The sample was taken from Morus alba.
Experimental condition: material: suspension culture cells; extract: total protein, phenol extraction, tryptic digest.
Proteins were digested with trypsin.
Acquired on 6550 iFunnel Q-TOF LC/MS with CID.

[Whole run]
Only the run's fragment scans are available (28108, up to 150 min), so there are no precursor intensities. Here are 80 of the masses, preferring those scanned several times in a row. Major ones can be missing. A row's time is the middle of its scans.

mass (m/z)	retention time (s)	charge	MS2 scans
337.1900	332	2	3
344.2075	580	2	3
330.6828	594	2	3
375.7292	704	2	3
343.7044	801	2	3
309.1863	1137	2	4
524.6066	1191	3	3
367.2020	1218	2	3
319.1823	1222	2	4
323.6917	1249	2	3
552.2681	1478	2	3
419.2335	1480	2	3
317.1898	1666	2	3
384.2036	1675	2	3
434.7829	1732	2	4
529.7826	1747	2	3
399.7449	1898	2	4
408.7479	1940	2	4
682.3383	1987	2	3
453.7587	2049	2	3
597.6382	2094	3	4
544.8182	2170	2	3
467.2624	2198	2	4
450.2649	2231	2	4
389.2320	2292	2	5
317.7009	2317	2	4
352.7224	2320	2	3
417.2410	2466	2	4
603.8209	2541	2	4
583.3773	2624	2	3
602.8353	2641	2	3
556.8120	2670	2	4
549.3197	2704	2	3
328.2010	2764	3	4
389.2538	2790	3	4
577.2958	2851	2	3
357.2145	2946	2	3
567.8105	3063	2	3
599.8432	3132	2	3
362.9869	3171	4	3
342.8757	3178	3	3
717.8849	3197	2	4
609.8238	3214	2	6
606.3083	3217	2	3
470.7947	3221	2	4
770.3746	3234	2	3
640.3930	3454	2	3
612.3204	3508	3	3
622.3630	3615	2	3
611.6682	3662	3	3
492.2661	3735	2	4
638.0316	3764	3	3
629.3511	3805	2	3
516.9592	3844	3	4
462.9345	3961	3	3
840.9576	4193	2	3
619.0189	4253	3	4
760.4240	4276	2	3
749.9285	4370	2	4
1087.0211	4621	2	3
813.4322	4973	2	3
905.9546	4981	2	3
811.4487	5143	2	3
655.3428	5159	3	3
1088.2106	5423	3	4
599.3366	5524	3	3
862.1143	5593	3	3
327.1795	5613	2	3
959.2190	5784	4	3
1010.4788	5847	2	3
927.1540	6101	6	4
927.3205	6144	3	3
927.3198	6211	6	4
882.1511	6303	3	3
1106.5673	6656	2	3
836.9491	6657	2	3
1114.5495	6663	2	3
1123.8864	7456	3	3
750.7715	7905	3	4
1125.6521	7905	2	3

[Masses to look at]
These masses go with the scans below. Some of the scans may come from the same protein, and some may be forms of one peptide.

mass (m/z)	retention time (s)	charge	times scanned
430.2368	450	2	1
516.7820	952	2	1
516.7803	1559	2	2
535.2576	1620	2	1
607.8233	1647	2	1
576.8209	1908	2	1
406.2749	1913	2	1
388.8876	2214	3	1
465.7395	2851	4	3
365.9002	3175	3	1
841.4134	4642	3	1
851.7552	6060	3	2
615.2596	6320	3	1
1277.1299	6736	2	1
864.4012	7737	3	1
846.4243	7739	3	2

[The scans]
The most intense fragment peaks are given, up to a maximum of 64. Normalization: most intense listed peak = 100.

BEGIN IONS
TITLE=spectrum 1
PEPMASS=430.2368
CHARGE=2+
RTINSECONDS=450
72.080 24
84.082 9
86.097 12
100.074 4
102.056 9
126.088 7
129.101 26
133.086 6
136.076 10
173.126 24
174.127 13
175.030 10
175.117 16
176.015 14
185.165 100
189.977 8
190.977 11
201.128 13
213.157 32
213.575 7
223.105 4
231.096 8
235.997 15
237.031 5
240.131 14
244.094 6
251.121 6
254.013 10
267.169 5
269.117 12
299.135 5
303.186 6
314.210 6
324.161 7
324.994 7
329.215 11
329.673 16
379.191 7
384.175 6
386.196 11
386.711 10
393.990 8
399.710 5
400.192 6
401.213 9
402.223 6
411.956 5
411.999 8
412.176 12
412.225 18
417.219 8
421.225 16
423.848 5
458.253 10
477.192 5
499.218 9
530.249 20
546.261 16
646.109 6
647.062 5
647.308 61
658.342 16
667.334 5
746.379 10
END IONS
Explained peaks: 175.117 y1; 417.219 y3; 546.261 y4; 647.308 y5; 324.161 y5++; 746.379 y6; 213.157 b2; 314.210 b3; 400.192 y3-NH3; 667.334 b6-H2O; 185.165 a2; 421.225 precursor-H2O++; 72.080 immonium V; 86.097 immonium L/I; 102.056 immonium E
Peptide candidates: {"LVTENQR": 0.95}

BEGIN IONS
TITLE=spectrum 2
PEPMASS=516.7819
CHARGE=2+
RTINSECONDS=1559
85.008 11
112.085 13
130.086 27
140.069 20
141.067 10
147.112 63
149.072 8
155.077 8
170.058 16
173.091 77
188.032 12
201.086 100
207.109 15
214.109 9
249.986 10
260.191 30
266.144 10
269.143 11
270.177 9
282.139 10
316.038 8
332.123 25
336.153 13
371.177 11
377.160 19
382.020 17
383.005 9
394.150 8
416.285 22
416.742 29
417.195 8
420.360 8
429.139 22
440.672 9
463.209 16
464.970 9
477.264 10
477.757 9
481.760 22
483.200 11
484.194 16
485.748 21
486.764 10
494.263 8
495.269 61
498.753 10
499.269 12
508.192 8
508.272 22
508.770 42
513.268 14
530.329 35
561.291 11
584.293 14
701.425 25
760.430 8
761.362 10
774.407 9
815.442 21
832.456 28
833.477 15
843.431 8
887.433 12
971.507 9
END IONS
Explained peaks: 147.112 y1; 260.191 y2; 416.285 y4; 530.329 y5; 701.425 y6; 832.456 y7; 416.742 y7++; 201.086 b2; 332.123 b3; 130.086 y1-NH3; 815.442 y7-NH3; 173.091 a2; 508.272 precursor-NH3++; 270.177 internal GVL
Peptide candidates: {"AEMK(carb)NGVLK": 0.90}

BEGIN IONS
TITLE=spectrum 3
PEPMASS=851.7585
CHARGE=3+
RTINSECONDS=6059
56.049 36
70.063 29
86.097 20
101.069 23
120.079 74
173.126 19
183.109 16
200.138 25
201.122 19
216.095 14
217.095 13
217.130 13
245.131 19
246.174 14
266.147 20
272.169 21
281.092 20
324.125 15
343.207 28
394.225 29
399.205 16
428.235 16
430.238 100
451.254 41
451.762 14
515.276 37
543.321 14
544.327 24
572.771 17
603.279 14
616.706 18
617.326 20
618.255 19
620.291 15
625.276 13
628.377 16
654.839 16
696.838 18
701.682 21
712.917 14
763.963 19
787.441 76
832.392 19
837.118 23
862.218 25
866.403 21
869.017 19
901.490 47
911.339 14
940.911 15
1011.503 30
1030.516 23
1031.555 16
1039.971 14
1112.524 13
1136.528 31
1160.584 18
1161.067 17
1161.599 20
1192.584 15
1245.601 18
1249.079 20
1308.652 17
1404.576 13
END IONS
Explained peaks: 272.169 y2; 343.207 y3; 430.238 y4; 543.321 y5; 787.441 y7; 394.225 y7++; 901.490 y8; 451.254 y8++; 1030.516 y9; 1308.652 y11; 201.122 b2; 515.276 b5; 628.377 b6; 1245.601 b11; 572.771 y10-NH3++; 183.109 b2-H2O; 173.126 a2; 216.095 internal SQ; 70.063 immonium P; 86.097 immonium L/I; 101.069 immonium Q; 120.079 immonium F
Peptide candidates: {"SLSQVLNLM(ox)DQFMENPFLSAPR": 0.95, "SLSQVLNLMDQFM(ox)ENPFLSAPR": 0.05}
Same sequence; the site is what is uncertain.

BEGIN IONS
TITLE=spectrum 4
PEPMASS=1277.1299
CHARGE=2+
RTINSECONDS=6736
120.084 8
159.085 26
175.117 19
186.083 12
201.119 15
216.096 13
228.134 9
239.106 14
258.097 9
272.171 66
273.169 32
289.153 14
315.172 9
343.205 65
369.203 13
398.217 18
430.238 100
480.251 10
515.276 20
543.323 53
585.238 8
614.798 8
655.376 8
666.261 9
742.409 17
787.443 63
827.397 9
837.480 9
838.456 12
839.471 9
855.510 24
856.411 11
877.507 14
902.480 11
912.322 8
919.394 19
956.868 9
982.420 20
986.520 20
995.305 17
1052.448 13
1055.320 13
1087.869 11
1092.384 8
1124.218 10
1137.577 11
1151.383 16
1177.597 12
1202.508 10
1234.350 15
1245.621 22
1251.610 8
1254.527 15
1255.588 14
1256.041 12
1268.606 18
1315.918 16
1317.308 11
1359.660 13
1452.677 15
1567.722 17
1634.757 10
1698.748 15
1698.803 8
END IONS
Same neutral mass as scan 3, at another charge, but 11 min later. A modification may sit on another residue here, which would move the fragments between the two sites. Recurring here: scan 3's b2, b5, y2, y3, y4, y5 and y7.
Explained peaks: 175.117 y1; 272.171 y2; 343.205 y3; 430.238 y4; 543.323 y5; 787.443 y7; 1452.677 y12; 1567.722 y13; 1698.748 y14; 201.119 b2; 515.276 b5; 742.409 b7; 855.510 b8; 986.520 b9; 837.480 b8-H2O; 838.456 b8-NH3; 1359.660 b12-NH3; 1634.757 b14-H2O; 1268.606 precursor-NH3++; 216.096 internal SQ; 228.134 internal QV
Peptide candidates: {"SLSQVLNLMDQFM(ox)ENPFLSAPR": 0.99}

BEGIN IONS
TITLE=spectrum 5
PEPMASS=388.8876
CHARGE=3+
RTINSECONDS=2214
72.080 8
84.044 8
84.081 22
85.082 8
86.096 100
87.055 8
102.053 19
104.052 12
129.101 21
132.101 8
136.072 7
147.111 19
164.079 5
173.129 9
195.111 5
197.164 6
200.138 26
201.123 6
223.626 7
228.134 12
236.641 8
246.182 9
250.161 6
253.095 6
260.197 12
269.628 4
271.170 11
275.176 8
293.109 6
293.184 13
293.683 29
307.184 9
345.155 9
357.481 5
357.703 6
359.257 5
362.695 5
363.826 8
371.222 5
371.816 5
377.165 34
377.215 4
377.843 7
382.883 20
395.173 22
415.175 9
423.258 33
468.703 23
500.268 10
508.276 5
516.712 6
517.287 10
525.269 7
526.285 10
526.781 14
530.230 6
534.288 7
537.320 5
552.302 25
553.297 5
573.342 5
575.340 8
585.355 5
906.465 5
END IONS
Explained peaks: 147.111 y1; 260.197 y2; 423.258 y3; 552.302 y4; 526.285 y8++; 371.222 b3; 500.268 b4; 307.184 b5++; 129.101 y1-H2O; 534.288 y4-H2O; 517.287 y8-H2O++; 362.695 b6-H2O++; 382.883 precursor-H2O+++; 84.044 immonium E-H2O; 84.081 immonium K-NH3; 86.096 immonium L/I; 102.053 immonium E
Peptide candidates: {"LKEEIEYLK": 0.99}

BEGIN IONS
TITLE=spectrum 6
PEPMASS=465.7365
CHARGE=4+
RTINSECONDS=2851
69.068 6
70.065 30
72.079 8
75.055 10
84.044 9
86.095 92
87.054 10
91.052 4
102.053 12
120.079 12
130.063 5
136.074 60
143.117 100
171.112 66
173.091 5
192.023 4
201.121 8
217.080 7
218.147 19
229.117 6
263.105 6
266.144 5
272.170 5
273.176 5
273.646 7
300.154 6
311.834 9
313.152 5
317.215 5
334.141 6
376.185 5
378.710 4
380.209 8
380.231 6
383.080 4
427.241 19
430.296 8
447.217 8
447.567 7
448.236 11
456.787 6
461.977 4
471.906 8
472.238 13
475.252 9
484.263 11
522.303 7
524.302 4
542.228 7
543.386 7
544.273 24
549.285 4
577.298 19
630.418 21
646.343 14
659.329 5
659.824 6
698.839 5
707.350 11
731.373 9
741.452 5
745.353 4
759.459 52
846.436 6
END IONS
Explained peaks: no ion series assigned
Peptide candidates: no reliable match

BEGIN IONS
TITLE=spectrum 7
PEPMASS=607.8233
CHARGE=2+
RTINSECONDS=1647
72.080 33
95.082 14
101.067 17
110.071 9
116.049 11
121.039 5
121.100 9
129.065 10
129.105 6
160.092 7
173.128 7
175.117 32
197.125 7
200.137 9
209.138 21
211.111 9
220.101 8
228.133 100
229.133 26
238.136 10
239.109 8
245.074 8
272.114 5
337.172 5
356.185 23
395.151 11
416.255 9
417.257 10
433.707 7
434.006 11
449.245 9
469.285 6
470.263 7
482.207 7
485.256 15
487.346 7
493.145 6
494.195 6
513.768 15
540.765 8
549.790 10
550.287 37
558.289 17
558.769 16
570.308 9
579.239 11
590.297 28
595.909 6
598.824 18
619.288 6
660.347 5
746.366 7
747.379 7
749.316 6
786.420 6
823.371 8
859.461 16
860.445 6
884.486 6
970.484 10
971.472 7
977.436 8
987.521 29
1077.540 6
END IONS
Explained peaks: 175.117 y1; 416.255 y3; 746.366 y6; 859.461 y7; 987.521 y8; 558.289 y9++; 228.133 b2; 356.185 b3; 469.285 b4; 970.484 y8-NH3; 485.256 y8-H2O++; 549.790 y9-NH3++; 211.111 b2-NH3; 200.137 a2; 598.824 precursor-H2O++; 72.080 immonium V
Peptide candidates: {"VQQLSQDLQR": 0.90}

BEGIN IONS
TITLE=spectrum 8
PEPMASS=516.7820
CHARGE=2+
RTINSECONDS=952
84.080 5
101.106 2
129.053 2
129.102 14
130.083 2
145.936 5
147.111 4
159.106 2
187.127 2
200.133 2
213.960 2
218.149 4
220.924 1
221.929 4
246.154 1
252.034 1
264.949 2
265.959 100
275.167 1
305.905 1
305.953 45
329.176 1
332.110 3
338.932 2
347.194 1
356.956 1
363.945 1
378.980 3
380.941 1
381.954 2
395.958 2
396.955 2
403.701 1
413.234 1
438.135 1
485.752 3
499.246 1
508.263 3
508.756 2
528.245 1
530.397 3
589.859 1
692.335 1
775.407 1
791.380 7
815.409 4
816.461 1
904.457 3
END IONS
Explained peaks: 147.111 y1; 218.149 y2; 347.194 y3; 791.380 y7; 904.457 y8; 815.409 b7; 129.102 y1-H2O; 329.176 y3-H2O; 101.106 a1; 508.263 precursor-NH3++; 84.080 immonium K-NH3
Peptide candidates: {"KLDSEIEAK": 0.90}

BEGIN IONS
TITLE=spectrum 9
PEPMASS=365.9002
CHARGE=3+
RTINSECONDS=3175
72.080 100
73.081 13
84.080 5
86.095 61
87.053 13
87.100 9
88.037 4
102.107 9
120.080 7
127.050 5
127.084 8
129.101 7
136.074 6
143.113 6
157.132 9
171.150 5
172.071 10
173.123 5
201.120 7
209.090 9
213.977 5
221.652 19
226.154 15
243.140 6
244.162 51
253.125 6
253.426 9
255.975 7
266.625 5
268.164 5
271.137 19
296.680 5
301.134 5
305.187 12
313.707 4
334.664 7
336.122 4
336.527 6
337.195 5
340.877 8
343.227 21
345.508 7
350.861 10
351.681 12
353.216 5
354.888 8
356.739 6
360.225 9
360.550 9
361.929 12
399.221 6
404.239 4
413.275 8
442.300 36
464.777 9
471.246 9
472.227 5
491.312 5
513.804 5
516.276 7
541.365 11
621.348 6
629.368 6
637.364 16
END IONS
Explained peaks: 244.162 y2; 343.227 y3; 442.300 y4; 221.652 y4++; 541.365 y5; 356.739 y6++; 413.275 y7++; 491.312 y9++; 172.071 b2; 271.137 b3; 129.101 y1-H2O; 226.154 y2-H2O; 253.125 b3-H2O; 637.364 b6-NH3; 87.053 a1; 243.140 a3; 360.225 precursor-NH3+++; 72.080 immonium V; 84.080 immonium K-NH3; 86.095 immonium L/I; 87.100 immonium L/I isotope
Peptide candidates: {"NGVLK(carb)VVVPK": 0.90}

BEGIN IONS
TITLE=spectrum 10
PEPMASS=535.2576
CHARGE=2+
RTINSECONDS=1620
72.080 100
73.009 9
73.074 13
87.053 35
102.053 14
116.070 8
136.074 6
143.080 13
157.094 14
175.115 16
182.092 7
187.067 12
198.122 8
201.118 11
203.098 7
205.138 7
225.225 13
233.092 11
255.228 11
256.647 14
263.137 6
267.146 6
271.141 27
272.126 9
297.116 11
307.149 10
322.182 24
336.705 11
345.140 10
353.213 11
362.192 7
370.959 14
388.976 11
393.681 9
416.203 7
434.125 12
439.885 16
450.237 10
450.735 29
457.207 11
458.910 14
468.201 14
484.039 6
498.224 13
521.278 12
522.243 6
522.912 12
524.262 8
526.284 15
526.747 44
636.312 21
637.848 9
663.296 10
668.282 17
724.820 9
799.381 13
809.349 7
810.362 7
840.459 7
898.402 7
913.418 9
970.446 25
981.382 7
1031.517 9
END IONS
Explained peaks: 322.182 y2; 450.237 y3; 521.278 y4; 636.312 y5; 799.381 y6; 913.418 y7; 457.207 y7++; 970.446 y8; 157.094 b2; 271.141 b3; 526.747 precursor-NH3++; 72.080 immonium V; 136.074 immonium Y
Peptide candidates: {"VGNYDAQFR": 0.99}

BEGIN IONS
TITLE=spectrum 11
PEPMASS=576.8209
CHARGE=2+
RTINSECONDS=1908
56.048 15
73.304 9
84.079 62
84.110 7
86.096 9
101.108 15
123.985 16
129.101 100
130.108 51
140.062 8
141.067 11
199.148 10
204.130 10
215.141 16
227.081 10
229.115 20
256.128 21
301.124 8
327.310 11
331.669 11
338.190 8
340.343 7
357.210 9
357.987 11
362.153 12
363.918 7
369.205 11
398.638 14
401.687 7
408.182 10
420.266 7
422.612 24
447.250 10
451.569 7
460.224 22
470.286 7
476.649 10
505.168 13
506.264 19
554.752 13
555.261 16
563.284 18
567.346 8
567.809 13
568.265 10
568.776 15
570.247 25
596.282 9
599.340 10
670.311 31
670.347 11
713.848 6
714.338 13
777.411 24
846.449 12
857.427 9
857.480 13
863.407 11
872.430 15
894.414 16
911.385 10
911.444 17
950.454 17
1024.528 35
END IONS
Explained peaks: 911.444 y7; 1024.528 y8; 357.210 b3; 599.340 b5; 101.108 a1; 567.809 precursor-H2O++; 86.096 immonium L/I
Peptide candidates: {"KIDLELEHR": 0.90}

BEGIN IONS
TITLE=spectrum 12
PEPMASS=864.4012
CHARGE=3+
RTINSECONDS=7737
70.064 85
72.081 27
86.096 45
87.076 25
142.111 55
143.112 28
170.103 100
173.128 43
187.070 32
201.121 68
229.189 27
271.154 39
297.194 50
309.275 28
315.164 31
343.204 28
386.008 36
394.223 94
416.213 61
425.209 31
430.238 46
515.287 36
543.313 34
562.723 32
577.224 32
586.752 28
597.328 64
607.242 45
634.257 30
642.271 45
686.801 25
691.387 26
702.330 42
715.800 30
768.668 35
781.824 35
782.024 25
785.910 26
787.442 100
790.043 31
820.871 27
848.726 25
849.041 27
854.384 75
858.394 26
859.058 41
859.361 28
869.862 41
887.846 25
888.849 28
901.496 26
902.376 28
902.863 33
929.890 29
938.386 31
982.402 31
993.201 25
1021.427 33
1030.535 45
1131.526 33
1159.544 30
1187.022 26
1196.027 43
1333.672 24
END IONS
Explained peaks: 343.204 y3; 430.238 y4; 543.313 y5; 787.442 y7; 394.223 y7++; 901.496 y8; 1030.535 y9; 982.402 y16++; 1196.027 y20++; 201.121 b2; 416.213 b4; 515.287 b5; 1159.544 y10-H2O; 1187.022 y20-H2O++; 173.128 a2; 858.394 precursor-H2O+++; 315.164 internal SQV; 70.064 immonium P; 72.081 immonium V; 86.096 immonium L/I
Peptide candidates: {"SLSQVLNLMDQFM(ox)ENPFLSAPR plus a calcium ion in place of two protons (+37.947 Da), site not determined": 0.25, "SLSQVLNLM(ox)DQFMENPFLSAPR with a calcium ion in place of two protons (+37.947 Da); the site is not settled": 0.15}
Same sequence; the site is what is uncertain.

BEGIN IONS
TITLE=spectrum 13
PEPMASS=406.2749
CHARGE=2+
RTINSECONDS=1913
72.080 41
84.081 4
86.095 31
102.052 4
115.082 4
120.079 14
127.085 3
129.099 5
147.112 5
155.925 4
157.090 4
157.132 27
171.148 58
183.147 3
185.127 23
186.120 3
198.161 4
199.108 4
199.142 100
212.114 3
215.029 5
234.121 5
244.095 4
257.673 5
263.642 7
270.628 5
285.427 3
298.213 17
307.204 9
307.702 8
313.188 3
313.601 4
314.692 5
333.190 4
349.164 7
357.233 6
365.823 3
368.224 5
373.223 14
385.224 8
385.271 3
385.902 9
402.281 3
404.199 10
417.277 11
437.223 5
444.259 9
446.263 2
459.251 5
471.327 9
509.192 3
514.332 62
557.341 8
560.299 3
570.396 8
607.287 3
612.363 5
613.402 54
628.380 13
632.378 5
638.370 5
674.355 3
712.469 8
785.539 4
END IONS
Explained peaks: 147.112 y1; 417.277 y3; 514.332 y4; 257.673 y4++; 613.402 y5; 307.204 y5++; 712.469 y6; 199.142 b2; 298.213 b3; 171.148 a2; 72.080 immonium V; 84.081 immonium K-NH3
Peptide candidates: {"VVVPK(carb)VK": 0.85, "VVVPKVK(carb)": 0.05}
Same sequence; the site is what is uncertain.

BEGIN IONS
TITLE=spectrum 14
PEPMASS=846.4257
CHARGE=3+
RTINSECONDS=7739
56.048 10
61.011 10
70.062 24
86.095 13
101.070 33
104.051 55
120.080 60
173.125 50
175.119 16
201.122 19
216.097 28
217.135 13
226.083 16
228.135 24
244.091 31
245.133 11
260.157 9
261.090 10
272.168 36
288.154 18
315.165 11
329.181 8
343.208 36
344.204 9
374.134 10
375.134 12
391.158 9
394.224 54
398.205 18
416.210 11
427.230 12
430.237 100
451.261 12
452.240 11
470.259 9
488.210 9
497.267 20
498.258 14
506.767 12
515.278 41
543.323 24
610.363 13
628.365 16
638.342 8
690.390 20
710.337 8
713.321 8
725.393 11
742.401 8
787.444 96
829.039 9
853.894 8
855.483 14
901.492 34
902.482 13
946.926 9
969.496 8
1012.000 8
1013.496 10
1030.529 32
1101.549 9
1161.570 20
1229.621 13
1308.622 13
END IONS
Against scan 4, the neutral mass is about 15.99 Da lighter. The peaks in common include scan 4's b5, b7, y1, y2, y3, y4, y5 and y7.
Explained peaks: 175.119 y1; 272.168 y2; 343.208 y3; 430.237 y4; 543.323 y5; 690.390 y6; 787.444 y7; 394.224 y7++; 901.492 y8; 1030.529 y9; 1161.570 y10; 1308.622 y11; 1012.000 y17++; 201.122 b2; 288.154 b3; 416.210 b4; 515.278 b5; 628.365 b6; 742.401 b7; 855.483 b8; 1101.549 b10; 1229.621 b11; 1013.496 y9-NH3; 506.767 y9-H2O++; 710.337 y12-NH3++; 946.926 y16-NH3++; 398.205 b4-H2O; 497.267 b5-H2O; 498.258 b5-NH3; 610.363 b6-H2O; 725.393 b7-NH3; 969.496 b9-NH3; 173.125 a2; 260.157 a3; 216.097 internal SQ; 217.135 internal LM-CO; 228.135 internal QV; 244.091 internal DQ; 245.133 internal LM; 261.090 internal ME; 315.165 internal SQV; 329.181 internal LSQ; 375.134 internal MDQ; 391.158 internal DQF; 488.210 internal ENPF; 70.062 immonium P; 86.095 immonium L/I; 101.070 immonium Q; 104.051 immonium M; 120.080 immonium F
Peptide candidates: {"SLSQVLNLMDQFMENPFLSAPR": 0.99}

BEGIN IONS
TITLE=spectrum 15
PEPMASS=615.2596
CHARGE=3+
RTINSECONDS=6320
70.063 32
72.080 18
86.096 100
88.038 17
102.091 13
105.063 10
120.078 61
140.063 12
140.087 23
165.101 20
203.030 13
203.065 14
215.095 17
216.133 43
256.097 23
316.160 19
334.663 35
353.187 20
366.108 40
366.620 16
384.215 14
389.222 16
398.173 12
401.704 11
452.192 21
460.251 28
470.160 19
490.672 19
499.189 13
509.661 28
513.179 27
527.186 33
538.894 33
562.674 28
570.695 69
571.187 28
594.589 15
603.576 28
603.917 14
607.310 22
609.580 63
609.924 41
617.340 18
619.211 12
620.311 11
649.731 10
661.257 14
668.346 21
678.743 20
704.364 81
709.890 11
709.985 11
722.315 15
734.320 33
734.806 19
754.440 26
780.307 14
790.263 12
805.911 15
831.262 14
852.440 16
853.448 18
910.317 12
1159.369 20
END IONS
Explained peaks: 460.251 y4; 607.310 y5; 704.364 y6; 88.038 a1; 203.065 a2; 609.580 precursor-NH3+++; 70.063 immonium P; 86.096 immonium L/I; 120.078 immonium F
Peptide candidates: {"DDFLSDFFDPFSPTR with a calcium ion in place of two protons (+37.947 Da); the site is not settled": 0.30}

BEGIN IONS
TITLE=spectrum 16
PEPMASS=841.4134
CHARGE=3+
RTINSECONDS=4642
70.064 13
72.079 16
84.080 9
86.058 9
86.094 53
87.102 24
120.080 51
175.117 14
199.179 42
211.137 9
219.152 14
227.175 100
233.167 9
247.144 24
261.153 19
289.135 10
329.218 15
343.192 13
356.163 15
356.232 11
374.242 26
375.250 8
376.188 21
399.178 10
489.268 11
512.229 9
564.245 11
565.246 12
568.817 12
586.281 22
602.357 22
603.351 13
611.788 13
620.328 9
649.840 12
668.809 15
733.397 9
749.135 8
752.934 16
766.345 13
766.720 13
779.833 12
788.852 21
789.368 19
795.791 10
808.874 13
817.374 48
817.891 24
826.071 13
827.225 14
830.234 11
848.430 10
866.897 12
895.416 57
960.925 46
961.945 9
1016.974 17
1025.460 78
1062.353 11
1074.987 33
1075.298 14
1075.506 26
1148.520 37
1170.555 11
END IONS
Explained peaks: 175.117 y1; 620.328 y6; 848.430 y8; 1170.555 y11; 788.852 y14++; 817.374 y15++; 866.897 y16++; 960.925 y18++; 1025.460 y19++; 1074.987 y20++; 1148.520 y21++; 227.175 b2; 374.242 b3; 602.357 b5; 733.397 b6; 895.416 b16++; 289.135 y2-NH3; 808.874 y15-NH3++; 356.232 b3-H2O; 199.179 a2; 247.144 internal FV; 376.188 internal FVE; 489.268 internal LFVE; 72.079 immonium V; 86.094 immonium L/I; 120.080 immonium F
Peptide candidates: {"LLFVEMGVGYDQHGQDITAAAMR": 0.99}

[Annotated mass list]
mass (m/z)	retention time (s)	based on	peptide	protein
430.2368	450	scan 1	LVTENQR	Protein FLX-like 2 (W9RE05)
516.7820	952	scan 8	KLDSEIEAK	GDSL esterase/lipase (W9RCN6)
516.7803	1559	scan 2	AEMK(carb)NGVLK	SHSP domain-containing protein (W9T1J8)
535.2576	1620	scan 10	VGNYDAQFR	Protein FLX-like 2 (W9RE05)
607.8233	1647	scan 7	VQQLSQDLQR	Protein FLX-like 2 (W9RE05)
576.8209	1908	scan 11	KIDLELEHR	GDSL esterase/lipase (W9RCN6)
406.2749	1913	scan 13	VVVPK(carb)VK (site uncertain)	SHSP domain-containing protein (W9T1J8)
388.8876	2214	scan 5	LKEEIEYLK	GDSL esterase/lipase (W9RCN6)
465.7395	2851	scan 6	no label	-
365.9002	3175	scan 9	NGVLK(carb)VVVPK	SHSP domain-containing protein (W9T1J8)
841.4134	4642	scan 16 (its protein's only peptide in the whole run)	LLFVEMGVGYDQHGQDITAAAMR	Uncharacterized protein (W9S1Z0) (rests on one peptide)
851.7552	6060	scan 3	SLSQVLNLM(ox)DQFMENPFLSAPR (site uncertain)	SHSP domain-containing protein (W9T1J8)
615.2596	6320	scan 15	DDFLSDFFDPFSPTR + a calcium ion in place of two protons (+37.947 Da) (site open) (only a guess)	SHSP domain-containing protein (W9T1J8), if the peptide is right
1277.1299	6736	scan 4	SLSQVLNLMDQFM(ox)ENPFLSAPR	SHSP domain-containing protein (W9T1J8)
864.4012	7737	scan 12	SLSQVLNLMDQFM(ox)ENPFLSAPR, carrying a calcium ion in place of two protons (+37.947 Da) at an undetermined site (only a guess)	SHSP domain-containing protein (W9T1J8), if the peptide is right
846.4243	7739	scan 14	SLSQVLNLMDQFMENPFLSAPR	SHSP domain-containing protein (W9T1J8)

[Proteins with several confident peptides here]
- Scans 1, 7 and 10: 3 peptides of Protein FLX-like 2 (L484_009687, W9RE05, Morus notabilis). These scans cover residues 65-71, 153-162 and 377-385 of its 420 residues.
- Scans 2, 3, 4, 9, 13 and 14: 4 peptides of SHSP domain-containing protein (L484_001270, W9T1J8, Morus notabilis). These scans cover residues 88-109 and 189-204 of its 217 residues. Scans 12 and 15 may belong here too.
- Scans 5, 8 and 11: 3 peptides of GDSL esterase/lipase (L484_027679, W9RCN6, Morus notabilis). These scans cover residues 244-252, 313-321 and 334-342 of its 840 residues.